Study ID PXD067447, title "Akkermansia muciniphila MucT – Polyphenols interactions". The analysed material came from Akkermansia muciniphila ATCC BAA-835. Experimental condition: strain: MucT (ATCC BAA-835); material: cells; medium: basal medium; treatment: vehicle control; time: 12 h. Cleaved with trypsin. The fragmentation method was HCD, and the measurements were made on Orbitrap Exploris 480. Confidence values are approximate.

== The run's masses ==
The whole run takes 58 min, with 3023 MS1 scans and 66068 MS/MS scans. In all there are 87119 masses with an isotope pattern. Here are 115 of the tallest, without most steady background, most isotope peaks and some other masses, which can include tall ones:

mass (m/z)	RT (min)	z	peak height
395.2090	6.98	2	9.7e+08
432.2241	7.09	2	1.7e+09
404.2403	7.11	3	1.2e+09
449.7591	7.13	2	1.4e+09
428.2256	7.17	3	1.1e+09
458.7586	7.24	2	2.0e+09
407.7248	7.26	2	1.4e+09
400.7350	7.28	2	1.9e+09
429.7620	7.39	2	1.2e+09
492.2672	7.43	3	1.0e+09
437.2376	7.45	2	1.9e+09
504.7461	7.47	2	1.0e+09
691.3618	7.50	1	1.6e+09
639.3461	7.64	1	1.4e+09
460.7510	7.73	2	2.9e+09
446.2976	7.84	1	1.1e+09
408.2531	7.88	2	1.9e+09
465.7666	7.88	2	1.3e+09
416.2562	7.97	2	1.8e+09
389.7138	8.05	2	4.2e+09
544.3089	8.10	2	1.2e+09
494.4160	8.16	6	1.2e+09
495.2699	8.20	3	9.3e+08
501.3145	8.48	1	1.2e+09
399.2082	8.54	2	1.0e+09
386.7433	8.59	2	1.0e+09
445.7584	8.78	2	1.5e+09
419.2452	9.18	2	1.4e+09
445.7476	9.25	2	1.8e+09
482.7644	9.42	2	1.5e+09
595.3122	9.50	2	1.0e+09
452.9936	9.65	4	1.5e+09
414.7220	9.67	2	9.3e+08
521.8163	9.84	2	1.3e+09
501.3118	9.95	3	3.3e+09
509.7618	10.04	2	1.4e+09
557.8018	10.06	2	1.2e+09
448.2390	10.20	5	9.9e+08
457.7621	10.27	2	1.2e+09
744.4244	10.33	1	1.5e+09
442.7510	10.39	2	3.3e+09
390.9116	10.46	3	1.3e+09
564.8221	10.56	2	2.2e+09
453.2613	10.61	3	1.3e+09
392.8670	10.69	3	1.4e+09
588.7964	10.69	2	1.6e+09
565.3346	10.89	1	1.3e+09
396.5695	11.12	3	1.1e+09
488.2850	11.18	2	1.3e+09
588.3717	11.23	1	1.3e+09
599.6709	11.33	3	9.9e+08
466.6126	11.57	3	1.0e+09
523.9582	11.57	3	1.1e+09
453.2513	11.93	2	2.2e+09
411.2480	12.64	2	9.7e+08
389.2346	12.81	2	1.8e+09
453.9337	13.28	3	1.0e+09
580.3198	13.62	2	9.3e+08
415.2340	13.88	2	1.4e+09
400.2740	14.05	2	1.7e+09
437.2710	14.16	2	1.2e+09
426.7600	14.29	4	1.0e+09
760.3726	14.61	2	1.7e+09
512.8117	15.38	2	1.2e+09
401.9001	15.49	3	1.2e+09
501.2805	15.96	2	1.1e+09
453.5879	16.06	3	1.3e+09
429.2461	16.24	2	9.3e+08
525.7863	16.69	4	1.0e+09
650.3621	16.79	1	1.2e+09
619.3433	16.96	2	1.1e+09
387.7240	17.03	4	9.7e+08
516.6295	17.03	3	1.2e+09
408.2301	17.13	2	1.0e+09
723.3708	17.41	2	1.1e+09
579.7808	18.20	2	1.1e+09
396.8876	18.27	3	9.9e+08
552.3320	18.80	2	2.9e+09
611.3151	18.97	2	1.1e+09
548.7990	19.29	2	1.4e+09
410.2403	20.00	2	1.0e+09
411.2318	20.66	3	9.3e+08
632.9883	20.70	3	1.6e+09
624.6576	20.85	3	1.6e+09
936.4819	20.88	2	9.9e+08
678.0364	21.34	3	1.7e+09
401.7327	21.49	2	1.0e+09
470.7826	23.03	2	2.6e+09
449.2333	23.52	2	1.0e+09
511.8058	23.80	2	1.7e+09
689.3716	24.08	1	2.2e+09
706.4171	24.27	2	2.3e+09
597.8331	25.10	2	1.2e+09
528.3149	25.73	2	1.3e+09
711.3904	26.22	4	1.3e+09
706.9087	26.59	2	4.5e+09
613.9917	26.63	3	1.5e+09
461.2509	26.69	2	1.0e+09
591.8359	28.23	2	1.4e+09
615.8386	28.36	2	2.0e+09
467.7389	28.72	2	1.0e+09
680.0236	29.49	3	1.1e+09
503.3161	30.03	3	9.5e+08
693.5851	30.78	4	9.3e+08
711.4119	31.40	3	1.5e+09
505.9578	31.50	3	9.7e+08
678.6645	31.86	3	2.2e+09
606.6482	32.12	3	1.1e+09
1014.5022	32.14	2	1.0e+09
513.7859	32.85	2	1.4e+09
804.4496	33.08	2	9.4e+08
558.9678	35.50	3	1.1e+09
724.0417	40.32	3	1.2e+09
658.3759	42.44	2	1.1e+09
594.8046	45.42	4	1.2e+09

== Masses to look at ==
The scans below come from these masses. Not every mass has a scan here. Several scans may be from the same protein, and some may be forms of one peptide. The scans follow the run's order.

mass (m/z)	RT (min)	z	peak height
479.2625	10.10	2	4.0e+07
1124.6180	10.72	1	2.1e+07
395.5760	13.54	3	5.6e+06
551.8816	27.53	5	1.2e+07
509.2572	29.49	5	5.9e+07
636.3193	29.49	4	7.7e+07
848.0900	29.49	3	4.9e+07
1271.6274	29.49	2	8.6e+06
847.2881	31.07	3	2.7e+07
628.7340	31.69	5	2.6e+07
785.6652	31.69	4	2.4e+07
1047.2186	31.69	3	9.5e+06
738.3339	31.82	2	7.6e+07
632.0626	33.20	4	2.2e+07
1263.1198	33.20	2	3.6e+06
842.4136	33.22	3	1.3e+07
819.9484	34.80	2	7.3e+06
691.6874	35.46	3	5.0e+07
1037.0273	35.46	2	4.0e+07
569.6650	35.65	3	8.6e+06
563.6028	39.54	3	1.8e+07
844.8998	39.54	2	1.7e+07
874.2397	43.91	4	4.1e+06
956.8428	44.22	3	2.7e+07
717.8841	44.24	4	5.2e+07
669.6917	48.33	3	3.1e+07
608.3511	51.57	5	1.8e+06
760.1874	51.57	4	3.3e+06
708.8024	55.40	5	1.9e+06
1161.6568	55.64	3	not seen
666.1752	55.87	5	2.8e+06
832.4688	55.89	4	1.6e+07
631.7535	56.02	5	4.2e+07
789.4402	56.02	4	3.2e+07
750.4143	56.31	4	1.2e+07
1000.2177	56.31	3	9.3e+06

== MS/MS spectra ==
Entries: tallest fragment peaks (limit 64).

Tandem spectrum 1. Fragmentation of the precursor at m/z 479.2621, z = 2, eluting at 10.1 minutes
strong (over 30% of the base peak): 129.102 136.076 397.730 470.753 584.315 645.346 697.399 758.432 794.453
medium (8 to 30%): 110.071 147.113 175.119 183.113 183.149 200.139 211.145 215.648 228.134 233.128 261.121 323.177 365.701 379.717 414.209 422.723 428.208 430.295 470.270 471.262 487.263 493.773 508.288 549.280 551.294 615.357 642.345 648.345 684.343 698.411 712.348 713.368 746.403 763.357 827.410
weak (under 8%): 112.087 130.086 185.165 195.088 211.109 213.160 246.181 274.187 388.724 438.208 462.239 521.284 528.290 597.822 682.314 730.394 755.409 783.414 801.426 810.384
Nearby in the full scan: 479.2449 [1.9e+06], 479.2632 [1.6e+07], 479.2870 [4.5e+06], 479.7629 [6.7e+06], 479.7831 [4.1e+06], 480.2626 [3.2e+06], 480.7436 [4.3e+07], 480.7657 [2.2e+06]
Ion assignments:
| m/z | ion |
|---|---|
| 147.113 | y1 +K |
| 246.181 | y2 +V |
| 470.270 | y4 +SH |
| 584.315 | y5 +N |
| 697.399 | y6 +I |
| 794.453 | y7 +P |
| 397.730 | y7 2+ |
| 261.121 | b2 +YP |
| 712.348 | b6 |
| 129.102 | y1-H2O |
| 130.086 | y1-NH3 |
| 388.724 | y7-H2O 2+ |
| 233.128 | a2 |
| 684.343 | a6 |
| 470.753 | p-NH3 2+ |
| 183.149 | int(PI-CO) |
| 200.139 | int(IN-CO) |
| 211.145 | int(PI) |
| 228.134 | int(IN) |
| 438.208 | int(NSHV) |
| 549.280 | int(PINSH) |
| 648.345 | int(PINSHV) |
| 110.071 | immonium H |
| 136.076 | immonium Y |
Call: YPINSHVK - 0.99
Source protein: 30S ribosomal protein S1 (Amuc_0247, B2UME1)

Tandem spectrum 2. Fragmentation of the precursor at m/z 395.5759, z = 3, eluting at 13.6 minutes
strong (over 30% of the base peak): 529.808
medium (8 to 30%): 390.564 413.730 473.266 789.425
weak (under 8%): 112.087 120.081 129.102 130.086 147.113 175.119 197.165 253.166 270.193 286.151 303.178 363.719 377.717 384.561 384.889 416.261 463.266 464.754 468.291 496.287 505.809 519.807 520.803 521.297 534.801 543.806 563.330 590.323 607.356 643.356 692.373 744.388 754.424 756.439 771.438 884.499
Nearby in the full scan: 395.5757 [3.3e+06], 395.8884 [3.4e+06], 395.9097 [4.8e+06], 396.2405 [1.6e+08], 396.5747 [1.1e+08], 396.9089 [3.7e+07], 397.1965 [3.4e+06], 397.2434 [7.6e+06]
Ion assignments:
| m/z | ion |
|---|---|
| 147.113 | y1 +K |
| 270.193 | b2 +RI |
| 413.730 | b7 2+ |
| 463.266 | b8 2+ +V |
| 519.807 | b9 2+ +L |
| 129.102 | y1-H2O |
| 130.086 | y1-NH3 |
| 505.809 | y9-H2O 2+ |
| 253.166 | b2-NH3 |
| 112.087 | immonium R-NH3 |
Call: RITRPSDVLK - 0.90
Source protein: 30S ribosomal protein S1 (Amuc_0247, B2UME1)
Another precursor seems to contribute: KLRPEFIQR (3+, m/z 396.24): y1 175.119, y2 303.178, y3 416.261, y4 563.330, y5 692.373, y6 789.425

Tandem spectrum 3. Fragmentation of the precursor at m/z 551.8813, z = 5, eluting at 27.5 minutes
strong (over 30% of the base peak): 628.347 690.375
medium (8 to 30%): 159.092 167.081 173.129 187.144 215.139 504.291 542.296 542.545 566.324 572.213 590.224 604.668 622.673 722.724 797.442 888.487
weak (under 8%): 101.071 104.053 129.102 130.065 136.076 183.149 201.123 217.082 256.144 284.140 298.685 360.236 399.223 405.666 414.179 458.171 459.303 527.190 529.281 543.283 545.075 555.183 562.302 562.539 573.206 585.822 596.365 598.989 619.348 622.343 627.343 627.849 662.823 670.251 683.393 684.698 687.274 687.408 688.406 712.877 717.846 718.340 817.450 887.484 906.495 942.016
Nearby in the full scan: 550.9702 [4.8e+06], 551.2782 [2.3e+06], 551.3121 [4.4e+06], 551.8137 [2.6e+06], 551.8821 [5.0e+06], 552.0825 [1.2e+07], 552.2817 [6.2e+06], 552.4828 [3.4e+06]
Ion assignments:
| m/z | ion |
|---|---|
| 360.236 | y3 +KGR |
| 459.303 | y4 +V |
| 596.365 | y5 +H |
| 298.685 | y5 2+ |
| 683.393 | y6 +S |
| 797.442 | y7 +N |
| 399.223 | y7 2+ |
| 504.291 | y9 2+ +PI |
| 585.822 | y10 2+ +Y |
| 566.324 | y14 3+ |
| 906.495 | y15 2+ +D |
| 604.668 | y15 3+ |
| 942.016 | y16 2+ +A |
| 628.347 | y16 3+ |
| 690.375 | y17 3+ +W |
| 722.724 | y18 3+ +P |
| 590.224 | b5 |
| 687.274 | b6 +P |
| 458.171 | b4-H2O |
| 572.213 | b5-H2O |
| 670.251 | b6-NH3 |
| 101.071 | a1 |
| 217.082 | int(TD) |
| 256.144 | int(PW-CO) |
| 284.140 | int(PW) |
| 104.053 | immonium M |
| 136.076 | immonium Y |
| 159.092 | immonium W |
Call: QMTDNPWADIERKYPINSHVKGR - 0.99
Source protein: 30S ribosomal protein S1 (Amuc_0247, B2UME1)

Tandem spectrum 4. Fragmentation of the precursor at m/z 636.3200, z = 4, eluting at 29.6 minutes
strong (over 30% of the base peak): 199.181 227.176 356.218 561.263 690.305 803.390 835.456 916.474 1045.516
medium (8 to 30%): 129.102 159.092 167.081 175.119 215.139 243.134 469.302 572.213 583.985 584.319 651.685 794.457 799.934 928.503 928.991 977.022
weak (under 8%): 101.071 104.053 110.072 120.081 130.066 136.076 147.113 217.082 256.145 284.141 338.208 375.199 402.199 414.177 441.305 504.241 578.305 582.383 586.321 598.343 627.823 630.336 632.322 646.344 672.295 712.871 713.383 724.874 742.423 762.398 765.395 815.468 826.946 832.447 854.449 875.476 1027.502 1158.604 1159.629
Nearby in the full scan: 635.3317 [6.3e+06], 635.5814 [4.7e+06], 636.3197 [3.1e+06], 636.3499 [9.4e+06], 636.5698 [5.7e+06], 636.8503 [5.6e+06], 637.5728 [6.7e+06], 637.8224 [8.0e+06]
Relative to scan 3, this peptide measures about 213.12 Da lighter. Shifted by that mass, divided by the ion's charge: scan 3's y3 to 147.113 (y1 here), y7 to 584.319 (y5 here), y15 2+ to 799.934 (y13 2+ here), y16 2+ to 835.456 (y14 2+ here), y18 3+ to 651.685 (y16 3+ here).
Ion assignments:
| m/z | ion |
|---|---|
| 147.113 | y1 +K |
| 584.319 | y5 |
| 794.457 | y7 +PI |
| 742.423 | y12 2+ |
| 799.934 | y13 2+ +D |
| 835.456 | y14 2+ +A |
| 928.503 | y15 2+ +W |
| 977.022 | y16 2+ +P |
| 651.685 | y16 3+ |
| 129.102 | y1-H2O |
| 826.946 | y14-NH3 2+ |
| 572.213 | b5-H2O |
| 101.071 | a1 |
| 104.053 | immonium M |
| 110.072 | immonium H |
| 136.076 | immonium Y |
| 159.092 | immonium W |
Call: QMTDNPWADIERKYPINSHVK - 0.90
Source protein: 30S ribosomal protein S1 (Amuc_0247, B2UME1)
Another precursor seems to contribute: LIELIEGEAER (2+, m/z 636.35): y1 175.119, b2 227.176, b3 356.218, y3 375.199, b4 469.302, y4 504.241, y5 561.263, y6 690.305, y7 803.390, y8 916.474, y9 1045.516, y10 1158.604

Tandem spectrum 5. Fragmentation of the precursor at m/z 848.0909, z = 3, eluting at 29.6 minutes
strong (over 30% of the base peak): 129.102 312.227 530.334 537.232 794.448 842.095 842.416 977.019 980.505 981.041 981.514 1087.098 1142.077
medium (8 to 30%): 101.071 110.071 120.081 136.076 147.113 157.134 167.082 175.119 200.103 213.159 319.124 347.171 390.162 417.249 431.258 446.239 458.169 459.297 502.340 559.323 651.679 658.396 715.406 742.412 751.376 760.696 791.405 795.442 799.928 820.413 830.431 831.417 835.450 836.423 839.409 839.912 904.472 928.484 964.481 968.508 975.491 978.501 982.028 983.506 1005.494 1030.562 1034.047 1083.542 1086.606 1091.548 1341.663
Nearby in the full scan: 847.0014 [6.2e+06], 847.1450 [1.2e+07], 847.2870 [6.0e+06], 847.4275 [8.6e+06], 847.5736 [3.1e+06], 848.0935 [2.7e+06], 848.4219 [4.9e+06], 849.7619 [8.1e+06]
The same neutral mass as scan 4, in a different charge state and at about the same time. Recurring here: that scan's y1, y7, y12 2+, y13 2+, y14 2+, y15 2+ and y16 2+.
Ion assignments:
| m/z | ion |
|---|---|
| 147.113 | y1 +K |
| 794.448 | y7 |
| 742.412 | y12 2+ |
| 799.928 | y13 2+ +D |
| 835.450 | y14 2+ +A |
| 928.484 | y15 2+ +W |
| 977.019 | y16 2+ +P |
| 1034.047 | y17 2+ +N |
| 1091.548 | y18 2+ +D |
| 1142.077 | y19 2+ +T |
| 129.102 | y1-H2O |
| 791.405 | y13-NH3 2+ |
| 968.508 | y16-NH3 2+ |
| 458.169 | b4-H2O |
| 101.071 | a1 |
| 842.095 | p-H2O 3+ |
| 842.416 | p-NH3 3+ |
| 110.071 | immonium H |
| 136.076 | immonium Y |
Call: QMTDNPWADIERKYPINSHVK - 0.99
Source protein: 30S ribosomal protein S1 (Amuc_0247, B2UME1)

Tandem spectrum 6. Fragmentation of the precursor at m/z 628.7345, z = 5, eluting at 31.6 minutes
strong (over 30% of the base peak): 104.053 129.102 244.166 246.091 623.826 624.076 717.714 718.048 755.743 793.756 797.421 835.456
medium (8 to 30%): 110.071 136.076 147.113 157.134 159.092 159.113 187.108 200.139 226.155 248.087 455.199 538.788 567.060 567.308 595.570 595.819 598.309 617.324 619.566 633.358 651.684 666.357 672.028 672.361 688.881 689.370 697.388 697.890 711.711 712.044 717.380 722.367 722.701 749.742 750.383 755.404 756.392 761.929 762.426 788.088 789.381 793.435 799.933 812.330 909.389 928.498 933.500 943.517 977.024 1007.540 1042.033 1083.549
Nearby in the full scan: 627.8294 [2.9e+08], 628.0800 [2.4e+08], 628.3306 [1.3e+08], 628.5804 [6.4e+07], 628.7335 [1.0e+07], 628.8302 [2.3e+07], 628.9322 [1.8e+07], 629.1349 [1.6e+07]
Against scan 4, this peptide measures about 597.39 Da heavier. Shared peaks include scan 4's y1, y13 2+, y14 2+, y15 2+, y16 2+ and y16 3+.
Ion assignments:
| m/z | ion |
|---|---|
| 147.113 | y1 +K |
| 799.933 | y13 2+ |
| 835.456 | y14 2+ +A |
| 928.498 | y15 2+ +W |
| 977.024 | y16 2+ +P |
| 651.684 | y16 3+ |
| 187.108 | b2 +VS |
| 129.102 | y1-H2O |
| 1083.549 | b19-NH3 2+ |
| 159.113 | a2 |
| 104.053 | immonium M |
| 110.071 | immonium H |
| 136.076 | immonium Y |
| 159.092 | immonium W |
Call: VSLGLKQMTDNPWADIERKYPINSHVK - 0.90
Source protein: 30S ribosomal protein S1 (Amuc_0247, B2UME1)

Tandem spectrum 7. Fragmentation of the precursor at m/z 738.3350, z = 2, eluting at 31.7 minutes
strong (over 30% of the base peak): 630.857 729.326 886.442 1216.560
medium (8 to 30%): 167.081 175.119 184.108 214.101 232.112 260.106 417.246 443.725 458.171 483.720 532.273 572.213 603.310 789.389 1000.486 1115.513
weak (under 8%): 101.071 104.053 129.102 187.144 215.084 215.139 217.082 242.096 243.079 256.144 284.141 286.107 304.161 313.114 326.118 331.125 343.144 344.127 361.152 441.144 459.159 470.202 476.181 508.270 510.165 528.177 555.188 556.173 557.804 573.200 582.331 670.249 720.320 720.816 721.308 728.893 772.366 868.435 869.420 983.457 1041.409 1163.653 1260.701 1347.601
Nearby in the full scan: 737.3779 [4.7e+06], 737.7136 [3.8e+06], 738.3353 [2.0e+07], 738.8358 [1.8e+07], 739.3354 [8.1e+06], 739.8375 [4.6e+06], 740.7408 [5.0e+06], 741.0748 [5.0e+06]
Ion assignments:
| m/z | ion |
|---|---|
| 175.119 | y1 +R |
| 304.161 | y2 +E |
| 417.246 | y3 +I |
| 532.273 | y4 +D |
| 603.310 | y5 +A |
| 789.389 | y6 +W |
| 886.442 | y7 +P |
| 443.725 | y7 2+ |
| 1000.486 | y8 +N |
| 1115.513 | y9 +D |
| 1216.560 | y10 +T |
| 1347.601 | y11 +M |
| 260.106 | b2 +QM |
| 361.152 | b3 +T |
| 476.181 | b4 +D |
| 772.366 | y6-NH3 |
| 868.435 | y7-H2O |
| 869.420 | y7-NH3 |
| 983.457 | y8-NH3 |
| 242.096 | b2-H2O |
| 243.079 | b2-NH3 |
| 343.144 | b3-H2O |
| 344.127 | b3-NH3 |
| 458.171 | b4-H2O |
| 459.159 | b4-NH3 |
| 572.213 | b5-H2O |
| 573.200 | b5-NH3 |
| 670.249 | b6-NH3 |
| 1041.409 | b9-H2O |
| 101.071 | a1 |
| 232.112 | a2 |
| 729.326 | p-H2O 2+ |
| 217.082 | int(TD) |
| 256.144 | int(PW-CO) |
| 284.141 | int(PW) |
| 313.114 | int(TDN-H2O) |
| 331.125 | int(TDN) |
| 470.202 | int(PWAD) |
| 104.053 | immonium M |
Call: QMTDNPWADIER - 0.99
Source protein: 30S ribosomal protein S1 (Amuc_0247, B2UME1)

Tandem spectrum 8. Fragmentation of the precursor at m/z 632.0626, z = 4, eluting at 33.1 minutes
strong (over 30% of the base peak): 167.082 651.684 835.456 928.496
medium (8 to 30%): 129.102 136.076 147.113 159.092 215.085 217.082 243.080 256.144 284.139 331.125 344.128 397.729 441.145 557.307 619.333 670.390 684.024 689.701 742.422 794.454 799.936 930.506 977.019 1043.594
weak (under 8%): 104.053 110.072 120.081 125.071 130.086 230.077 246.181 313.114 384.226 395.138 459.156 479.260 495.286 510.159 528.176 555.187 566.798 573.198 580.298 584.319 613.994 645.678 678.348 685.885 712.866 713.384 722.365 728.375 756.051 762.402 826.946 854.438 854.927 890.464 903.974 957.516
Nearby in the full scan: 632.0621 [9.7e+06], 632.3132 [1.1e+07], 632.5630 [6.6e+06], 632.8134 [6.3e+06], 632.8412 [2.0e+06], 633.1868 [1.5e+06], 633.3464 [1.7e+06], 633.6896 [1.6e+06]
Compared with scan 5, this peptide measures about 17.03 Da lighter. Recurring here: scan 5's y1, y7, y12 2+, y13 2+, y14 2+, y15 2+ and y16 2+.
Ion assignments:
| m/z | ion |
|---|---|
| 147.113 | y1 +K |
| 246.181 | y2 +V |
| 584.319 | y5 +NSH |
| 794.454 | y7 +PI |
| 397.729 | y7 2+ |
| 957.516 | y8 +Y |
| 479.260 | y8 2+ |
| 685.885 | y11 2+ +ERK |
| 742.422 | y12 2+ +I |
| 495.286 | y12 3+ |
| 799.936 | y13 2+ +D |
| 835.456 | y14 2+ +A |
| 557.307 | y14 3+ |
| 928.496 | y15 2+ +W |
| 619.333 | y15 3+ |
| 977.019 | y16 2+ +P |
| 651.684 | y16 3+ |
| 689.701 | y17 3+ +N |
| 243.080 | b2 +(-17.03)-QM |
| 344.128 | b3 +T |
| 459.156 | b4 +D |
| 573.198 | b5 +N |
| 129.102 | y1-H2O |
| 130.086 | y1-NH3 |
| 826.946 | y14-NH3 2+ |
| 441.145 | b4-H2O |
| 555.187 | b5-H2O |
| 215.085 | a2 |
| 217.082 | int(TD) |
| 230.077 | int(DN) |
| 256.144 | int(PW-CO) |
| 284.139 | int(PW) |
| 313.114 | int(TDN-H2O) |
| 331.125 | int(TDN) |
| 104.053 | immonium M |
| 110.072 | immonium H |
| 136.076 | immonium Y |
| 159.092 | immonium W |
Call: (-17.03)-QMTDNPWADIERKYPINSHVK - 0.99
Source protein: 30S ribosomal protein S1 (Amuc_0247, B2UME1)

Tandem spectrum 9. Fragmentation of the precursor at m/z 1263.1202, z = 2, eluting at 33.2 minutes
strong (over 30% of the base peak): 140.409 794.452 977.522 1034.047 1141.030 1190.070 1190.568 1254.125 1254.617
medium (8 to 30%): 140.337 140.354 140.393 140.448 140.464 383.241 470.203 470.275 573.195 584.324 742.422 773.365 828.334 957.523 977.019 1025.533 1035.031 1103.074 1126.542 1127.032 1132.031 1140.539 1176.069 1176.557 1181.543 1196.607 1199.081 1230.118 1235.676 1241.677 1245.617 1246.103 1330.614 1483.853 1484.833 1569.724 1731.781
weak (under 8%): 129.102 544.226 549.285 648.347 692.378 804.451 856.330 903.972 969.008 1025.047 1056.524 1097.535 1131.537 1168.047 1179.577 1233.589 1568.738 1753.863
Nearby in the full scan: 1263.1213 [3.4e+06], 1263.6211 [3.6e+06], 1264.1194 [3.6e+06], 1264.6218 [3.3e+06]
Same neutral mass as scan 8, in a different charge state and at about the same time. The peaks in common include scan 8's b5, y5, y7, y8, y12 2+ and y16 2+.
Ion assignments:
| m/z | ion |
|---|---|
| 383.241 | y3 +HVK |
| 470.275 | y4 +S |
| 584.324 | y5 +N |
| 794.452 | y7 +PI |
| 957.523 | y8 +Y |
| 1483.853 | y12 |
| 742.422 | y12 2+ |
| 977.019 | y16 2+ |
| 1034.047 | y17 2+ +N |
| 573.195 | b5 |
| 856.330 | b7 +PW |
| 1568.738 | b13 |
| 1731.781 | b14 +Y |
| 1140.539 | b19 2+ |
| 1190.070 | b20 2+ +V |
| 129.102 | y1-H2O |
| 1025.047 | y17-H2O 2+ |
| 1025.533 | y17-NH3 2+ |
| 1199.081 | y20-NH3 2+ |
| 1131.537 | b19-H2O 2+ |
| 1132.031 | b19-NH3 2+ |
| 1181.543 | b20-NH3 2+ |
| 828.334 | a7 |
| 1254.125 | p-H2O 2+ |
| 1254.617 | p-NH3 2+ |
| 470.203 | int(PWAD) |
| 648.347 | int(PINSHV) |
| 977.522 | y16 2+ iso1 |
| 1190.568 | b20 2+ iso1 |
Call: (-17.03)-QMTDNPWADIERKYPINSHVK - 0.99
Source protein: 30S ribosomal protein S1 (Amuc_0247, B2UME1)

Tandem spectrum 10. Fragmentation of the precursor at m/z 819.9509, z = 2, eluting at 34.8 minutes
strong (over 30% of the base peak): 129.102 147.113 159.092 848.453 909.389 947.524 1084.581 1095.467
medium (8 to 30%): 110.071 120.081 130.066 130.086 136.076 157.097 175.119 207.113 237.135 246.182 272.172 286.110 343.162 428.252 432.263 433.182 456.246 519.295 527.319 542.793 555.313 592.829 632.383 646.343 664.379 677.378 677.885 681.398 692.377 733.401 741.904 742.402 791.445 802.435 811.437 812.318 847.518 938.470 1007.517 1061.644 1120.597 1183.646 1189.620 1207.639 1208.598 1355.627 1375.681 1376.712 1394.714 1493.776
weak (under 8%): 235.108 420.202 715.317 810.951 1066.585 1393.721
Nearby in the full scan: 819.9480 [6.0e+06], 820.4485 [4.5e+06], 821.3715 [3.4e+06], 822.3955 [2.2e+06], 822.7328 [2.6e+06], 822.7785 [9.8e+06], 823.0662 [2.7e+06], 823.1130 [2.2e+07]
Ion assignments:
| m/z | ion |
|---|---|
| 147.113 | y1 +K |
| 246.182 | y2 +V |
| 432.263 | y3 +W |
| 519.295 | y4 +S |
| 632.383 | y5 +L |
| 848.453 | y7 +SE |
| 947.524 | y8 +V |
| 1084.581 | y9 +H |
| 542.793 | y9 2+ |
| 1183.646 | y10 +V |
| 677.378 | y12 2+ +GL |
| 741.904 | y13 2+ +E |
| 157.097 | b2 +GV |
| 343.162 | b4 +EG |
| 456.246 | b5 +L |
| 555.313 | b6 +V |
| 692.377 | b7 +H |
| 791.445 | b8 +V |
| 1007.517 | b10 +SE |
| 1120.597 | b11 +L |
| 1207.639 | b12 +S |
| 1393.721 | b13 +W |
| 130.086 | y1-NH3 |
| 1066.585 | y9-H2O |
| 733.401 | y13-NH3 2+ |
| 1189.620 | b12-H2O |
| 1375.681 | b13-H2O |
| 129.102 | a2 |
| 428.252 | a5 |
| 527.319 | a6 |
| 664.379 | a7 |
| 810.951 | p-H2O 2+ |
| 811.437 | p-NH3 2+ |
| 237.135 | int(VH) |
| 110.071 | immonium H |
| 159.092 | immonium W |
| 677.885 | y12 2+ iso1 |
| 742.402 | y13 2+ iso1 |
| 1394.714 | b13 iso1 |
Call: GVEGLVHVSELSWVK - 0.99
Source protein: 30S ribosomal protein S1 (Amuc_0247, B2UME1)
Another precursor seems to contribute: NGNFIWPGYGDNMR (2+, m/z 820.87): y1 175.119, y3 420.202, b4 433.182, y8 909.389, y9 1095.467, y11 1355.627

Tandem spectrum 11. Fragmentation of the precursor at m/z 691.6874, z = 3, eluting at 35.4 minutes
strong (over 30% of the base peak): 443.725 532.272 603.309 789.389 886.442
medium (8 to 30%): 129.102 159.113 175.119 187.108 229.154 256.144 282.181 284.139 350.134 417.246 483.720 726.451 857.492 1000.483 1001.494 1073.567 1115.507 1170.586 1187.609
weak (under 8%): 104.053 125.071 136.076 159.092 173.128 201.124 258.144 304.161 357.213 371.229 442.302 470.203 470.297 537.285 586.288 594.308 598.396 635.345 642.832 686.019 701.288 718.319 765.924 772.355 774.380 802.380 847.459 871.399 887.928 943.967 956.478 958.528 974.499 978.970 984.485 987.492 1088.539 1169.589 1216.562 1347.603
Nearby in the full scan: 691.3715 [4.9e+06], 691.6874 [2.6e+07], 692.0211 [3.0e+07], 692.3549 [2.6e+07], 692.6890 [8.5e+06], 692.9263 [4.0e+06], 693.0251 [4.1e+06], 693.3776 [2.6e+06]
Against scan 7, the neutral mass is about 597.38 Da heavier. The peaks in common include scan 7's y5, y6, y7, y7 2+, y8, y9, y10 and y11. Shifted by that mass: that scan's b2 to 857.492 (b8 here), b4 to 1073.567 (b10 here).
Ion assignments:
| m/z | ion |
|---|---|
| 175.119 | y1 +R |
| 304.161 | y2 +E |
| 417.246 | y3 +I |
| 532.272 | y4 +D |
| 603.309 | y5 +A |
| 789.389 | y6 +W |
| 886.442 | y7 +P |
| 443.725 | y7 2+ |
| 1000.483 | y8 +N |
| 1115.507 | y9 +D |
| 1216.562 | y10 +T |
| 1347.603 | y11 +M |
| 802.380 | y13 2+ +KQ |
| 943.967 | y16 2+ +LGL |
| 987.492 | y17 2+ +S |
| 187.108 | b2 +VS |
| 357.213 | b4 +LG |
| 470.297 | b5 +L |
| 598.396 | b6 +K |
| 726.451 | b7 +Q |
| 857.492 | b8 +M |
| 1073.567 | b10 +TD |
| 537.285 | b10 2+ |
| 1187.609 | b11 +N |
| 594.308 | b11 2+ |
| 642.832 | b12 2+ +P |
| 586.288 | y5-NH3 |
| 772.355 | y6-NH3 |
| 978.970 | y17-NH3 2+ |
| 282.181 | b3-H2O |
| 1169.589 | b11-H2O |
| 1170.586 | b11-NH3 |
| 159.113 | a2 |
| 442.302 | a5 |
| 173.128 | int(SL-CO) |
| 201.124 | int(SL) |
| 256.144 | int(PW-CO) |
| 258.144 | int(SLG) |
| 284.139 | int(PW) |
| 371.229 | int(SLGL) |
| 470.203 | int(PWAD) |
| 104.053 | immonium M |
| 159.092 | immonium W |
| 1001.494 | y8 iso1 |
Call: VSLGLKQMTDNPWADIER - 0.99
Source protein: 30S ribosomal protein S1 (Amuc_0247, B2UME1)

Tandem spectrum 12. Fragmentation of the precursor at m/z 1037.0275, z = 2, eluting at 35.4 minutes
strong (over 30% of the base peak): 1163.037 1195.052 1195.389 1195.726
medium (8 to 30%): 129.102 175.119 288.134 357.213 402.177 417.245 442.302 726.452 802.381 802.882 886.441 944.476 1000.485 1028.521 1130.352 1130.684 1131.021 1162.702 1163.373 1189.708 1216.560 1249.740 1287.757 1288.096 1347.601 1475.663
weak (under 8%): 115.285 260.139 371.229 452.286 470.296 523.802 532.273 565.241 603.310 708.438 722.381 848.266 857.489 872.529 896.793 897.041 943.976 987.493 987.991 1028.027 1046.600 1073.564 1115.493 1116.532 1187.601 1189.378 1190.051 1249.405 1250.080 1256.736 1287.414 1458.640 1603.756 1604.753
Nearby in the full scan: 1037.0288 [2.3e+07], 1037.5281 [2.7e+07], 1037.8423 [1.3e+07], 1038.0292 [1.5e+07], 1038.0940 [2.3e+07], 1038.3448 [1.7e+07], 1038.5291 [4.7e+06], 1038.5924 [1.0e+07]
Same neutral mass as scan 11, in a different charge state and at about the same time. Shared peaks include that scan's y5, y7, y8, y10, y11, y13 2+, y16 2+ and y17 2+.
Ion assignments:
| m/z | ion |
|---|---|
| 175.119 | y1 +R |
| 417.245 | y3 +IE |
| 532.273 | y4 +D |
| 603.310 | y5 +A |
| 886.441 | y7 +PW |
| 1000.485 | y8 +N |
| 1216.560 | y10 +TD |
| 1347.601 | y11 +M |
| 1475.663 | y12 +Q |
| 1603.756 | y13 +K |
| 802.381 | y13 2+ |
| 943.976 | y16 2+ +LGL |
| 987.493 | y17 2+ +S |
| 357.213 | b4 |
| 470.296 | b5 +L |
| 726.452 | b7 +KQ |
| 857.489 | b8 +M |
| 1073.564 | b10 +TD |
| 1187.601 | b11 +N |
| 1458.640 | y12-NH3 |
| 452.286 | b5-H2O |
| 708.438 | b7-H2O |
| 442.302 | a5 |
| 1028.027 | p-H2O 2+ |
| 1028.521 | p-NH3 2+ |
| 371.229 | int(SLGL) |
| 802.882 | y13 2+ iso1 |
| 944.476 | y16 2+ iso1 |
| 987.991 | y17 2+ iso1 |
| 1604.753 | y13 iso1 |
Call: VSLGLKQMTDNPWADIER - 0.99
Source protein: 30S ribosomal protein S1 (Amuc_0247, B2UME1)
Another precursor seems to contribute: TWNYPPPPVIIRPQPPPPRPVPPSPIPLPVKPSLYRS (4+, m/z 1037.59): b2 288.134, b3 402.177, b4 565.241, y6 722.381, y9 1046.600, y11 1256.736

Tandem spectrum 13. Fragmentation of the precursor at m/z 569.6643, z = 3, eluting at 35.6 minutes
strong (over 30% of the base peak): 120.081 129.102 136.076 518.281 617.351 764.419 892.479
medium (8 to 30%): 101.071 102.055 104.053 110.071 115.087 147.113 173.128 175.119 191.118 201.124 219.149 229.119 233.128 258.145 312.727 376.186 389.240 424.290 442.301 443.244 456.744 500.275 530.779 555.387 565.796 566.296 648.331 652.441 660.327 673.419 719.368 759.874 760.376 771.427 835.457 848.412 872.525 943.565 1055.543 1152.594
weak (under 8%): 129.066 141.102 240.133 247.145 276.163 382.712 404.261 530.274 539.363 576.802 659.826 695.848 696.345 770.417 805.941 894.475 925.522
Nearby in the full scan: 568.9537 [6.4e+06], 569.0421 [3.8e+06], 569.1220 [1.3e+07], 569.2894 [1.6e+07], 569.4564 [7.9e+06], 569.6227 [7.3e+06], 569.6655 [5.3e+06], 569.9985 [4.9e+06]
Ion assignments:
| m/z | ion |
|---|---|
| 147.113 | y1 +K |
| 389.240 | y3 +LE |
| 518.281 | y4 +E |
| 617.351 | y5 +V |
| 764.419 | y6 +F |
| 382.712 | y6 2+ |
| 835.457 | y7 +A |
| 892.479 | y8 +G |
| 1055.543 | y9 +Y |
| 1152.594 | y10 +P |
| 576.802 | y10 2+ |
| 201.124 | b2 +VT |
| 442.301 | b4 +KL |
| 555.387 | b5 +L |
| 652.441 | b6 +P |
| 872.525 | b8 +YG |
| 943.565 | b9 +A |
| 129.102 | y1-H2O |
| 258.145 | y2-H2O |
| 500.275 | y4-H2O |
| 424.290 | b4-H2O |
| 173.128 | a2 |
| 101.071 | int(GA-CO) |
| 129.066 | int(GA) |
| 219.149 | int(FV-CO) |
| 229.119 | int(VE) |
| 247.145 | int(FV) |
| 376.186 | int(FVE) |
| 102.055 | immonium E |
| 120.081 | immonium F |
| 136.076 | immonium Y |
Call: VTKLLPYGAFVELEK - 0.99
Source protein: 30S ribosomal protein S1 (Amuc_0247, B2UME1)

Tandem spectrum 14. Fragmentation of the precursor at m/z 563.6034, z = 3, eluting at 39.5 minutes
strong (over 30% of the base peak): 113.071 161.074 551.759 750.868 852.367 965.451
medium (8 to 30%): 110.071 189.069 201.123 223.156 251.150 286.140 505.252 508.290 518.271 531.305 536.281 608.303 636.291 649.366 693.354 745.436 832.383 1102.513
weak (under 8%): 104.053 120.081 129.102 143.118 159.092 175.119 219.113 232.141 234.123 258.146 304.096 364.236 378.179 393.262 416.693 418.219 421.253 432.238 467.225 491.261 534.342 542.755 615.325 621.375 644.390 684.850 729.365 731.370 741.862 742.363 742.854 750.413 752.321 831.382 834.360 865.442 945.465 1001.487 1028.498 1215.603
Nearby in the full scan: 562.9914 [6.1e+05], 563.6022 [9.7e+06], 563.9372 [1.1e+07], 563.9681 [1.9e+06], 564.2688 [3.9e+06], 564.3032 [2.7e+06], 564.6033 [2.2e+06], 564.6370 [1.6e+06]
Ion assignments:
| m/z | ion |
|---|---|
| 175.119 | y1 +R |
| 232.141 | y2 +G |
| 418.219 | y3 +W |
| 505.252 | y4 +S |
| 636.291 | y5 +M |
| 852.367 | y7 +TD |
| 965.451 | y8 +I |
| 1102.513 | y9 +H |
| 551.759 | y9 2+ |
| 1215.603 | y10 +L |
| 608.303 | y10 2+ |
| 693.354 | y12 2+ +GL |
| 750.868 | y13 2+ +D |
| 189.069 | b2 +GM |
| 304.096 | b3 +D |
| 834.360 | y7-H2O |
| 542.755 | y9-H2O 2+ |
| 741.862 | y13-H2O 2+ |
| 161.074 | a2 |
| 223.156 | int(LH-CO) |
| 251.150 | int(LH) |
| 286.140 | int(DGL) |
| 364.236 | int(LLH) |
| 421.253 | int(GLLH) |
| 467.225 | int(HITD) |
| 104.053 | immonium M |
| 110.071 | immonium H |
| 159.092 | immonium W |
| 742.363 | y13-H2O 2+ iso1 |
Call: GMDGLLHITDMSWGR - 0.99
Source protein: 30S ribosomal protein S1 (Amuc_0247, B2UME1)

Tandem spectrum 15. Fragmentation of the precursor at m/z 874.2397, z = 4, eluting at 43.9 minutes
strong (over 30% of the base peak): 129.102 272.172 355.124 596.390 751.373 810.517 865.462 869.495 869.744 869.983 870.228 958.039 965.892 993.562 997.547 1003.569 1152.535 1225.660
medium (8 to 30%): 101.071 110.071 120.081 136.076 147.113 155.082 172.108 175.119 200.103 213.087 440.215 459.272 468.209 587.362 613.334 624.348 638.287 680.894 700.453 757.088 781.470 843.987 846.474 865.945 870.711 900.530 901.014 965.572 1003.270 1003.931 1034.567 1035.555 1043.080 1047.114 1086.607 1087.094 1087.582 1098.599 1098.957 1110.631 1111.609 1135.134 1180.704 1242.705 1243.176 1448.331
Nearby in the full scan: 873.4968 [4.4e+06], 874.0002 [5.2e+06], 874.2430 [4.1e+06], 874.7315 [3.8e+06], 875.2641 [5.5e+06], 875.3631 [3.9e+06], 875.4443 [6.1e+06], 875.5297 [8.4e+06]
Ion assignments:
| m/z | ion |
|---|---|
| 175.119 | y1 +R |
| 459.272 | y4 +GQV |
| 587.362 | y5 +K |
| 700.453 | y6 +I |
| 843.987 | y15 2+ |
| 900.530 | y16 2+ +I |
| 958.039 | y17 2+ +D |
| 993.562 | y18 2+ +A |
| 1086.607 | y19 2+ +W |
| 1135.134 | y20 2+ +P |
| 757.088 | y20 3+ |
| 1098.599 | y29 3+ |
| 1111.609 | b10 |
| 1225.660 | b11 +N |
| 613.334 | b11 2+ |
| 865.462 | b23 3+ |
| 869.983 | p-NH3 4+ |
| 101.071 | immonium Q |
| 120.081 | immonium F |
| 870.228 | p-NH3 4+ iso1 |
Call: ISLGVRQLEDNPWADIESRFPIGTVIKGQVR - 0.90
Source protein: 30S ribosomal protein S1 (Amuc_0247, B2UME1)

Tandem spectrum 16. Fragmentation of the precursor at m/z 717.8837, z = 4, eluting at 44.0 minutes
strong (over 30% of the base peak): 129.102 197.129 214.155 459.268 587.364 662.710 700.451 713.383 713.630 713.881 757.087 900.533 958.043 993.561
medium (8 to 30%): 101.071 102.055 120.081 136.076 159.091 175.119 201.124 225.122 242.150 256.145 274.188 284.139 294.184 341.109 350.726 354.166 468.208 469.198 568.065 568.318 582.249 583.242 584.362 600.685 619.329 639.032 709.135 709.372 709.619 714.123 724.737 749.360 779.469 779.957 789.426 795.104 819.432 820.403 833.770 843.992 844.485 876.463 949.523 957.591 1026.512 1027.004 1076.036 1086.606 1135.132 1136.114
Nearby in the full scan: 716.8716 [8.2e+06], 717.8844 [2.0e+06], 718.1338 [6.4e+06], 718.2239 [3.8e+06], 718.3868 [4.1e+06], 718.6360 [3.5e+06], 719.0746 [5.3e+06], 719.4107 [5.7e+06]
Compared with scan 15, this peptide measures about 625.42 Da lighter. Shared peaks include that scan's y6, y15 2+, y16 2+, y17 2+, y18 2+, y19 2+, y20 2+ and y20 3+.
Ion assignments:
| m/z | ion |
|---|---|
| 175.119 | y1 +R |
| 274.188 | y2 +V |
| 459.268 | y4 +GQ |
| 587.364 | y5 +K |
| 294.184 | y5 2+ |
| 700.451 | y6 +I |
| 350.726 | y6 2+ |
| 957.591 | y9 +GTV |
| 584.362 | y11 2+ +PI |
| 779.469 | y14 2+ +SRF |
| 843.992 | y15 2+ +E |
| 900.533 | y16 2+ +I |
| 600.685 | y16 3+ |
| 958.043 | y17 2+ +D |
| 639.032 | y17 3+ |
| 993.561 | y18 2+ +A |
| 662.710 | y18 3+ |
| 1086.606 | y19 2+ +W |
| 724.737 | y19 3+ |
| 1135.132 | y20 2+ +P |
| 757.087 | y20 3+ |
| 795.104 | y21 3+ +N |
| 876.463 | y23 3+ +ED |
| 242.150 | b2 +QL |
| 949.523 | y17-NH3 2+ |
| 225.122 | b2-NH3 |
| 354.166 | b3-NH3 |
| 468.208 | b4-H2O |
| 469.198 | b4-NH3 |
| 582.249 | b5-H2O |
| 583.242 | b5-NH3 |
| 1026.512 | b18-H2O 2+ |
| 1027.004 | b18-NH3 2+ |
| 1076.036 | b19-H2O 2+ |
| 101.071 | a1 |
| 214.155 | a2 |
| 713.383 | p-H2O 4+ |
| 713.630 | p-NH3 4+ |
| 201.124 | int(TV) |
| 256.145 | int(PW-CO) |
| 284.139 | int(PW) |
| 102.055 | immonium E |
| 120.081 | immonium F |
| 159.091 | immonium W |
| 713.881 | p-NH3 4+ iso1 |
Call: QLEDNPWADIESRFPIGTVIKGQVR - 0.99
Source protein: 30S ribosomal protein S1 (Amuc_0247, B2UME1)

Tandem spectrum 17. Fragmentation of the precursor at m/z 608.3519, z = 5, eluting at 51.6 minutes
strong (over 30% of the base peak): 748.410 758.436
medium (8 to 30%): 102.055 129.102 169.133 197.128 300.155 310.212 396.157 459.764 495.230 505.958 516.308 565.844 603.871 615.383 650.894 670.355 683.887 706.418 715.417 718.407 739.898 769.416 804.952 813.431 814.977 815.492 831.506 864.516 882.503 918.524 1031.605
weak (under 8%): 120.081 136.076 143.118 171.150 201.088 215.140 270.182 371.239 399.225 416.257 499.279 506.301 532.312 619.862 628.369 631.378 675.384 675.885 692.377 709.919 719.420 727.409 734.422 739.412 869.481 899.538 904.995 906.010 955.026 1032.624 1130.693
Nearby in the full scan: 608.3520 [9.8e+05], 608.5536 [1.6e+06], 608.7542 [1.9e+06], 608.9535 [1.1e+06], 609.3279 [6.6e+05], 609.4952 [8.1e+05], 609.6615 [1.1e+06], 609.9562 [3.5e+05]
Ion assignments:
| m/z | ion |
|---|---|
| 532.312 | y4 |
| 631.378 | y5 +V |
| 718.407 | y6 +S |
| 831.506 | y7 +I |
| 416.257 | y7 2+ |
| 918.524 | y8 +S |
| 459.764 | y8 2+ |
| 1031.605 | y9 +L |
| 516.308 | y9 2+ |
| 1130.693 | y10 +V |
| 565.844 | y10 2+ |
| 615.383 | y11 2+ +V |
| 650.894 | y12 2+ +A |
| 715.417 | y13 2+ +E |
| 719.420 | y19 3+ |
| 215.140 | b2 +IT |
| 371.239 | b3 +R |
| 670.355 | b6 +PSD |
| 769.416 | b7 +V |
| 882.503 | b8 +L |
| 619.862 | b11 2+ +KLD |
| 683.887 | b12 2+ +Q |
| 748.410 | b13 2+ +E |
| 499.279 | b13 3+ |
| 804.952 | b14 2+ +I |
| 869.481 | b15 2+ +E |
| 904.995 | b16 2+ +A |
| 129.102 | y1-H2O |
| 706.418 | y13-H2O 2+ |
| 197.128 | b2-H2O |
| 675.384 | b12-NH3 2+ |
| 739.412 | b13-H2O 2+ |
| 739.898 | b13-NH3 2+ |
| 201.088 | int(EA) |
| 270.182 | int(AVV) |
| 300.155 | int(EAV) |
| 399.225 | int(EAVV) |
| 102.055 | immonium E |
| 675.885 | b12-NH3 2+ iso1 |
Call: ITRPSDVLKLDQEIEAVVLSISVKEQK - 0.99
Source protein: 30S ribosomal protein S1 (Amuc_0247, B2UME1)

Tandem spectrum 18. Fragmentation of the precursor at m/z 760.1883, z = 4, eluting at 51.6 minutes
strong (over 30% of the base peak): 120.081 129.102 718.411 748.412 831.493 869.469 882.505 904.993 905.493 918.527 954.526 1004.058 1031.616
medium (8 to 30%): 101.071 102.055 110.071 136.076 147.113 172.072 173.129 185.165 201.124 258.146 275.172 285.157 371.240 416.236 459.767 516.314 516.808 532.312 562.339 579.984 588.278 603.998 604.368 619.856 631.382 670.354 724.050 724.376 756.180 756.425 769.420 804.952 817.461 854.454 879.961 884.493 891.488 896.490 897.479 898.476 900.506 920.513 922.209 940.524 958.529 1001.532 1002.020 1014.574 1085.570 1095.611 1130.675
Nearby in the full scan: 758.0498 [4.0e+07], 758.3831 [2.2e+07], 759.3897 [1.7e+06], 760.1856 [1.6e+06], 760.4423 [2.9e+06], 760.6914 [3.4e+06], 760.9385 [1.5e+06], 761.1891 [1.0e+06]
The same neutral mass as scan 17, in a different charge state and at about the same time. Recurring here: that scan's y5, y6, y7, y8, y8 2+, y9, y9 2+ and y10.
Ion assignments:
| m/z | ion |
|---|---|
| 147.113 | y1 +K |
| 275.172 | y2 +Q |
| 532.312 | y4 +KE |
| 631.382 | y5 +V |
| 718.411 | y6 +S |
| 831.493 | y7 +I |
| 918.527 | y8 +S |
| 459.767 | y8 2+ |
| 1031.616 | y9 +L |
| 516.314 | y9 2+ |
| 1130.675 | y10 +V |
| 900.506 | y16 2+ |
| 1014.574 | y18 2+ +LD |
| 371.240 | b3 +ITR |
| 670.354 | b6 +PSD |
| 769.420 | b7 +V |
| 882.505 | b8 +L |
| 562.339 | b10 2+ +KL |
| 619.856 | b11 2+ +D |
| 748.412 | b13 2+ +QE |
| 804.952 | b14 2+ +I |
| 869.469 | b15 2+ +E |
| 579.984 | b15 3+ |
| 904.993 | b16 2+ +A |
| 954.526 | b17 2+ +V |
| 1004.058 | b18 2+ +V |
| 129.102 | y1-H2O |
| 258.146 | y2-NH3 |
| 896.490 | b16-NH3 2+ |
| 1095.611 | b20-NH3 2+ |
| 173.129 | int(LS-CO) |
| 201.124 | int(LS) |
| 101.071 | immonium Q |
| 102.055 | immonium E |
| 905.493 | b16 2+ iso1 |
Call: ITRPSDVLKLDQEIEAVVLSISVKEQK - 0.99
Source protein: 30S ribosomal protein S1 (Amuc_0247, B2UME1)

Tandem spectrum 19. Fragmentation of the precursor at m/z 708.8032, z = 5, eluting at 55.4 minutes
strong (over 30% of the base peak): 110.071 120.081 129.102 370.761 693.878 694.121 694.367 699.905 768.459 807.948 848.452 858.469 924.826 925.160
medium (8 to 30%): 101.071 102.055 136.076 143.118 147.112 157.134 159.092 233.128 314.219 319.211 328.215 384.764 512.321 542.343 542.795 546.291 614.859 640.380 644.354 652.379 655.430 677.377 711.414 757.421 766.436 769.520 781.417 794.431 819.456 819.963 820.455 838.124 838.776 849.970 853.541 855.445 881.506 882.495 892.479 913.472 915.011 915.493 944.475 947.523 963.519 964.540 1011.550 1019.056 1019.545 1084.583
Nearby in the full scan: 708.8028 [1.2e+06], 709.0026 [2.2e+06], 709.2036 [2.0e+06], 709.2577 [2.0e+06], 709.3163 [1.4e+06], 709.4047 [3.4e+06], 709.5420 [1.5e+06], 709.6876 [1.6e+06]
Relative to scan 10, this peptide measures about 1901.09 Da heavier. The peaks in common include scan 10's y1, y7, y8, y9, y9 2+ and y12 2+.
Ion assignments:
| m/z | ion |
|---|---|
| 147.112 | y1 +K |
| 848.452 | y7 |
| 947.523 | y8 +V |
| 1084.583 | y9 +H |
| 542.795 | y9 2+ |
| 677.377 | y12 2+ +GLV |
| 838.124 | y23 3+ |
| 892.479 | y24 3+ +Y |
| 924.826 | y25 3+ +P |
| 542.343 | b5 |
| 655.430 | b6 +L |
| 328.215 | b6 2+ |
| 384.764 | b7 2+ +L |
| 652.379 | b12 2+ |
| 766.436 | b14 2+ +VE |
| 129.102 | y1-H2O |
| 319.211 | b6-H2O 2+ |
| 757.421 | b14-H2O 2+ |
| 102.055 | immonium E |
| 110.071 | immonium H |
| 120.081 | immonium F |
| 136.076 | immonium Y |
| 159.092 | immonium W |
| 925.160 | y25 3+ iso1 |
Call: GRVTKLLPYGAFVELEKGVEGLVHVSELSWVK - 0.90
Source protein: 30S ribosomal protein S1 (Amuc_0247, B2UME1)

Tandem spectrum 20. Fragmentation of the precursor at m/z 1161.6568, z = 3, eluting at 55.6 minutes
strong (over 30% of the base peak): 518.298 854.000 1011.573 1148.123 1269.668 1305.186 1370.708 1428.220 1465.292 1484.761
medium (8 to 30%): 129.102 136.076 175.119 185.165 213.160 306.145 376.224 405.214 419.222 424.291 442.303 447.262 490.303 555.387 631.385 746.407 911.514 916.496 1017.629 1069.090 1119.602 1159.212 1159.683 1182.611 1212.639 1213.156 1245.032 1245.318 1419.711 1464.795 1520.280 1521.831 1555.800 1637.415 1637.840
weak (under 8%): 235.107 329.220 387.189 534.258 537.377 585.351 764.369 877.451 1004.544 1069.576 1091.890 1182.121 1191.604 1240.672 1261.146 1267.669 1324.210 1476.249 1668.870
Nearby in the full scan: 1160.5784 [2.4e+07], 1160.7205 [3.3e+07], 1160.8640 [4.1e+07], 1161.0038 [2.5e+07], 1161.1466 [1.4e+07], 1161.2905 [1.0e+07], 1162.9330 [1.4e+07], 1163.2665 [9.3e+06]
Against scan 13, this peptide measures about 1775.98 Da heavier. Shared peaks include scan 13's b4 and b5. Shifted by that mass, divided by the ion's charge: scan 13's y10 2+ to 1464.795 (y26 2+ here).
Ion assignments:
| m/z | ion |
|---|---|
| 175.119 | y1 +R |
| 1004.544 | y8 |
| 1240.672 | y10 +HV |
| 1464.795 | y26 2+ |
| 329.220 | b3 +VTK |
| 442.303 | b4 +L |
| 555.387 | b5 +L |
| 424.291 | b4-H2O |
| 537.377 | b5-H2O |
| 136.076 | immonium Y |
Call: VTKLLPYGAFVELEKGVEGLVHVSELSWVKR - 0.60
Source protein: 30S ribosomal protein S1 (Amuc_0247, B2UME1), if the peptide is right
Another precursor seems to contribute: IVYAAIDMANEGTDSIDPLEVITRAIENAKPR (3+, m/z 1162.61): b2 213.160, b3 376.224, b4 447.262, b5 518.298, y5 585.351, b6 631.385, b7 746.407, b8 877.451

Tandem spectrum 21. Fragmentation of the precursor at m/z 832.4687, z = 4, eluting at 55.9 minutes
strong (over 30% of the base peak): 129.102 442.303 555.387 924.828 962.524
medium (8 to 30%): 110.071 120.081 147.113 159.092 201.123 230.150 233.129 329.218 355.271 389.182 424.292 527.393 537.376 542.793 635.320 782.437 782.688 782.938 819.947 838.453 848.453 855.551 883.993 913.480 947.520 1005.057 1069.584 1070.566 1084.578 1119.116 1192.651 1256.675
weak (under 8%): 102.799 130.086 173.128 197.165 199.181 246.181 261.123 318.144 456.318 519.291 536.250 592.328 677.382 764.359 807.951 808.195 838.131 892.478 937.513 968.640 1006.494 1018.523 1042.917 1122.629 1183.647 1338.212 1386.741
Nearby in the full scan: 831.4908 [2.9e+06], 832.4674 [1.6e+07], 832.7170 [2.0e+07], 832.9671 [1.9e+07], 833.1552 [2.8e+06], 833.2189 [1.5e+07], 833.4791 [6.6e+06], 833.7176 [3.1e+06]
Compared with scan 19, the neutral mass is about 213.13 Da lighter. Recurring here: that scan's y7, y8, y9, y9 2+, y12 2+, y23 3+, y24 3+ and y25 3+. Moved by the same mass: scan 19's b5 to 329.218 (b3 here), b6 to 442.303 (b4 here).
Ion assignments:
| m/z | ion |
|---|---|
| 147.113 | y1 +K |
| 246.181 | y2 +V |
| 519.291 | y4 +SW |
| 848.453 | y7 +SEL |
| 947.520 | y8 +V |
| 1084.578 | y9 +H |
| 542.793 | y9 2+ |
| 1183.647 | y10 +V |
| 592.328 | y10 2+ |
| 677.382 | y12 2+ +GL |
| 819.947 | y15 2+ +GVE |
| 883.993 | y16 2+ +K |
| 1005.057 | y18 2+ +LE |
| 1069.584 | y19 2+ +E |
| 1119.116 | y20 2+ +V |
| 1192.651 | y21 2+ +F |
| 1256.675 | y23 2+ +GA |
| 838.131 | y23 3+ |
| 1338.212 | y24 2+ +Y |
| 892.478 | y24 3+ |
| 1386.741 | y25 2+ +P |
| 924.828 | y25 3+ |
| 962.524 | y26 3+ +L |
| 1042.917 | y28 3+ +KL |
| 201.123 | b2 +VT |
| 329.218 | b3 +K |
| 442.303 | b4 +L |
| 555.387 | b5 +L |
| 129.102 | y1-H2O |
| 130.086 | y1-NH3 |
| 782.437 | y14-H2O 2+ |
| 424.292 | b4-H2O |
| 537.376 | b5-H2O |
| 173.128 | a2 |
| 527.393 | a5 |
| 230.150 | int(TK) |
| 233.129 | int(PY-CO) |
| 261.123 | int(PY) |
| 318.144 | int(PYG) |
| 355.271 | int(KLL) |
| 389.182 | int(PYGA) |
| 456.318 | int(TKLL) |
| 536.250 | int(PYGAF) |
| 635.320 | int(PYGAFV) |
| 110.071 | immonium H |
| 120.081 | immonium F |
| 159.092 | immonium W |
| 782.938 | y14-H2O 2+ iso1 |
Call: VTKLLPYGAFVELEKGVEGLVHVSELSWVK - 0.99
Source protein: 30S ribosomal protein S1 (Amuc_0247, B2UME1)

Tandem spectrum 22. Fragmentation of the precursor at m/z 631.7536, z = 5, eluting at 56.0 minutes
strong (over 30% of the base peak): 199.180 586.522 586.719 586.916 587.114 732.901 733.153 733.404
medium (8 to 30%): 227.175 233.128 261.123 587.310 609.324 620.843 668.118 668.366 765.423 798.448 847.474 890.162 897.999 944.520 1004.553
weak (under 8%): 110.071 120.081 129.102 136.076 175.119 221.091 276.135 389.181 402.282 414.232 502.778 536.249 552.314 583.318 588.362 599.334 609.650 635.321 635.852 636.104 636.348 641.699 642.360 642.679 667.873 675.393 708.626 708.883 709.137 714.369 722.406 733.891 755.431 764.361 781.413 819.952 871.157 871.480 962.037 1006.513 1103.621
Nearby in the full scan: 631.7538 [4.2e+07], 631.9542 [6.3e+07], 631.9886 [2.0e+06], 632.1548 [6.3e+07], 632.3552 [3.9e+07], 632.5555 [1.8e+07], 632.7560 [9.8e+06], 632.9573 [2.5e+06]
Ion assignments:
| m/z | ion |
|---|---|
| 175.119 | y1 +R |
| 402.282 | y3 +VK |
| 588.362 | y4 +W |
| 675.393 | y5 +S |
| 1004.553 | y8 +SEL |
| 502.778 | y8 2+ |
| 552.314 | y9 2+ +V |
| 620.843 | y10 2+ +H |
| 414.232 | y10 3+ |
| 755.431 | y13 2+ +GLV |
| 819.952 | y14 2+ +E |
| 897.999 | y16 2+ +GV |
| 962.037 | y17 2+ +K |
| 641.699 | y17 3+ |
| 722.406 | y19 3+ +LE |
| 765.423 | y20 3+ +E |
| 798.448 | y21 3+ +V |
| 847.474 | y22 3+ +F |
| 890.162 | y24 3+ +GA |
| 586.522 | y26 5+ +PY |
| 227.175 | b2 +LL |
| 1103.621 | b10 |
| 199.180 | a2 |
| 276.135 | int(GAF) |
| 389.181 | int(PYGA) |
| 536.249 | int(PYGAF) |
| 635.321 | int(PYGAFV) |
| 110.071 | immonium H |
| 120.081 | immonium F |
| 136.076 | immonium Y |
| 586.719 | y26 5+ iso1 |
| 586.916 | y26 5+ iso2 |
| 587.114 | y26 5+ iso3 |
Call: LLPYGAFVELEKGVEGLVHVSELSWVKR - 0.99
Source protein: 30S ribosomal protein S1 (Amuc_0247, B2UME1)

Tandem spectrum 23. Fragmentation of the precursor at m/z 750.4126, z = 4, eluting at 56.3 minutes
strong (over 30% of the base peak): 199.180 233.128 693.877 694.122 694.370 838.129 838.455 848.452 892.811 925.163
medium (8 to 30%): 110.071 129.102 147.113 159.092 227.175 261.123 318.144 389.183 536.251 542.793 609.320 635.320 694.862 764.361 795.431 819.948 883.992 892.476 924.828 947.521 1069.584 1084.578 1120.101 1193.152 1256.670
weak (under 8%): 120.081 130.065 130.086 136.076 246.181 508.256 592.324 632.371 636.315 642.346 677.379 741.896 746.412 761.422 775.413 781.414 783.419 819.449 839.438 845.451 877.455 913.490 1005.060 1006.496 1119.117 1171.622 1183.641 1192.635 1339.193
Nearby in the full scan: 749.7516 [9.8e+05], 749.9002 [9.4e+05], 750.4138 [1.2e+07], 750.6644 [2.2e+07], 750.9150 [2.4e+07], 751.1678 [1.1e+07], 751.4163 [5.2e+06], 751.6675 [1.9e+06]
Relative to scan 22, the neutral mass is about 156.11 Da lighter. The peaks in common include that scan's b2. Moved by the same mass, divided by the ion's charge: scan 22's y8 to 848.452 (y7 here), y10 2+ to 542.793 (y9 2+ here), y13 2+ to 677.379 (y12 2+ here), y14 2+ to 741.896 (y13 2+ here), y16 2+ to 819.948 (y15 2+ here).
Ion assignments:
| m/z | ion |
|---|---|
| 147.113 | y1 +K |
| 246.181 | y2 +V |
| 632.371 | y5 +LSW |
| 761.422 | y6 +E |
| 848.452 | y7 +S |
| 947.521 | y8 +V |
| 1084.578 | y9 +H |
| 542.793 | y9 2+ |
| 1183.641 | y10 +V |
| 592.324 | y10 2+ |
| 677.379 | y12 2+ +GL |
| 741.896 | y13 2+ +E |
| 819.948 | y15 2+ +GV |
| 883.992 | y16 2+ +K |
| 1005.060 | y18 2+ +LE |
| 1069.584 | y19 2+ +E |
| 1119.117 | y20 2+ +V |
| 746.412 | y20 3+ |
| 1192.635 | y21 2+ +F |
| 795.431 | y21 3+ |
| 1256.670 | y23 2+ +GA |
| 838.129 | y23 3+ |
| 892.476 | y24 3+ +Y |
| 924.828 | y25 3+ +P |
| 227.175 | b2 +LL |
| 129.102 | y1-H2O |
| 130.086 | y1-NH3 |
| 199.180 | a2 |
| 233.128 | int(PY-CO) |
| 261.123 | int(PY) |
| 318.144 | int(PYG) |
| 389.183 | int(PYGA) |
| 536.251 | int(PYGAF) |
| 635.320 | int(PYGAFV) |
| 110.071 | immonium H |
| 120.081 | immonium F |
| 136.076 | immonium Y |
| 159.092 | immonium W |
| 892.811 | y24 3+ iso1 |
| 925.163 | y25 3+ iso1 |
Call: LLPYGAFVELEKGVEGLVHVSELSWVK - 0.99
Source protein: 30S ribosomal protein S1 (Amuc_0247, B2UME1)

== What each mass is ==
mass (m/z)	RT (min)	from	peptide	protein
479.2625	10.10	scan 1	YPINSHVK	30S ribosomal protein S1 (B2UME1)
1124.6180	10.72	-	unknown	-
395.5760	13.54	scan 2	RITRPSDVLK	30S ribosomal protein S1 (B2UME1)
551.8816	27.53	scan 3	QMTDNPWADIERKYPINSHVKGR	30S ribosomal protein S1 (B2UME1)
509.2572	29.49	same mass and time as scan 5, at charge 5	QMTDNPWADIERKYPINSHVK	30S ribosomal protein S1 (B2UME1)
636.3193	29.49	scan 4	QMTDNPWADIERKYPINSHVK	30S ribosomal protein S1 (B2UME1)
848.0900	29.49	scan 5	QMTDNPWADIERKYPINSHVK	30S ribosomal protein S1 (B2UME1)
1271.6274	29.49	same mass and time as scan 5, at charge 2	QMTDNPWADIERKYPINSHVK	30S ribosomal protein S1 (B2UME1)
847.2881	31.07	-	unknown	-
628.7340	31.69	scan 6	VSLGLKQMTDNPWADIERKYPINSHVK	30S ribosomal protein S1 (B2UME1)
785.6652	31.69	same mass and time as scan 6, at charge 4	VSLGLKQMTDNPWADIERKYPINSHVK	30S ribosomal protein S1 (B2UME1)
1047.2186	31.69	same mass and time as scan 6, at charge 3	VSLGLKQMTDNPWADIERKYPINSHVK	30S ribosomal protein S1 (B2UME1)
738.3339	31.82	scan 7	QMTDNPWADIER	30S ribosomal protein S1 (B2UME1)
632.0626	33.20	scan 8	(-17.03)-QMTDNPWADIERKYPINSHVK	30S ribosomal protein S1 (B2UME1)
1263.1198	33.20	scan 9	(-17.03)-QMTDNPWADIERKYPINSHVK	30S ribosomal protein S1 (B2UME1)
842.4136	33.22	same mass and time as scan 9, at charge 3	(-17.03)-QMTDNPWADIERKYPINSHVK	30S ribosomal protein S1 (B2UME1)
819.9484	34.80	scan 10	GVEGLVHVSELSWVK	30S ribosomal protein S1 (B2UME1)
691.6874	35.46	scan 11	VSLGLKQMTDNPWADIER	30S ribosomal protein S1 (B2UME1)
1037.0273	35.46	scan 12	VSLGLKQMTDNPWADIER	30S ribosomal protein S1 (B2UME1)
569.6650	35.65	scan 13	VTKLLPYGAFVELEK	30S ribosomal protein S1 (B2UME1)
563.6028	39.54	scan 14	GMDGLLHITDMSWGR	30S ribosomal protein S1 (B2UME1)
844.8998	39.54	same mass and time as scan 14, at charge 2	GMDGLLHITDMSWGR	30S ribosomal protein S1 (B2UME1)
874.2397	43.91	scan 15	ISLGVRQLEDNPWADIESRFPIGTVIKGQVR	30S ribosomal protein S1 (B2UME1)
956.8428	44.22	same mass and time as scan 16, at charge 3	QLEDNPWADIESRFPIGTVIKGQVR	30S ribosomal protein S1 (B2UME1)
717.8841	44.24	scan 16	QLEDNPWADIESRFPIGTVIKGQVR	30S ribosomal protein S1 (B2UME1)
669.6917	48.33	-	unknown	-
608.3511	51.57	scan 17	ITRPSDVLKLDQEIEAVVLSISVKEQK	30S ribosomal protein S1 (B2UME1)
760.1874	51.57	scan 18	ITRPSDVLKLDQEIEAVVLSISVKEQK	30S ribosomal protein S1 (B2UME1)
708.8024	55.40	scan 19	GRVTKLLPYGAFVELEKGVEGLVHVSELSWVK	30S ribosomal protein S1 (B2UME1)
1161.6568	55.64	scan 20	VTKLLPYGAFVELEKGVEGLVHVSELSWVKR (uncertain)	30S ribosomal protein S1 (B2UME1), if the peptide is right
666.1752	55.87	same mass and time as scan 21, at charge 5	VTKLLPYGAFVELEKGVEGLVHVSELSWVK	30S ribosomal protein S1 (B2UME1)
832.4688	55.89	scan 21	VTKLLPYGAFVELEKGVEGLVHVSELSWVK	30S ribosomal protein S1 (B2UME1)
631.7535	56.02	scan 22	LLPYGAFVELEKGVEGLVHVSELSWVKR	30S ribosomal protein S1 (B2UME1)
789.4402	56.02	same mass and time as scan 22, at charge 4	LLPYGAFVELEKGVEGLVHVSELSWVKR	30S ribosomal protein S1 (B2UME1)
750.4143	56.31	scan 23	LLPYGAFVELEKGVEGLVHVSELSWVK	30S ribosomal protein S1 (B2UME1)
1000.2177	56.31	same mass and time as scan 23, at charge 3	LLPYGAFVELEKGVEGLVHVSELSWVK	30S ribosomal protein S1 (B2UME1)

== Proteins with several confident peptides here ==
- Scans 1, 2, 3, 4, 5, 6, 7, 8, 9, 10, 11, 12, 13, 14, 15, 16, 17, 18, 19, 21, 22 and 23: 17 peptides of 30S ribosomal protein S1 (Amuc_0247, B2UME1). These scans cover residues 207-221 and 249-366 of its 562 residues. Scan 20 may belong here too.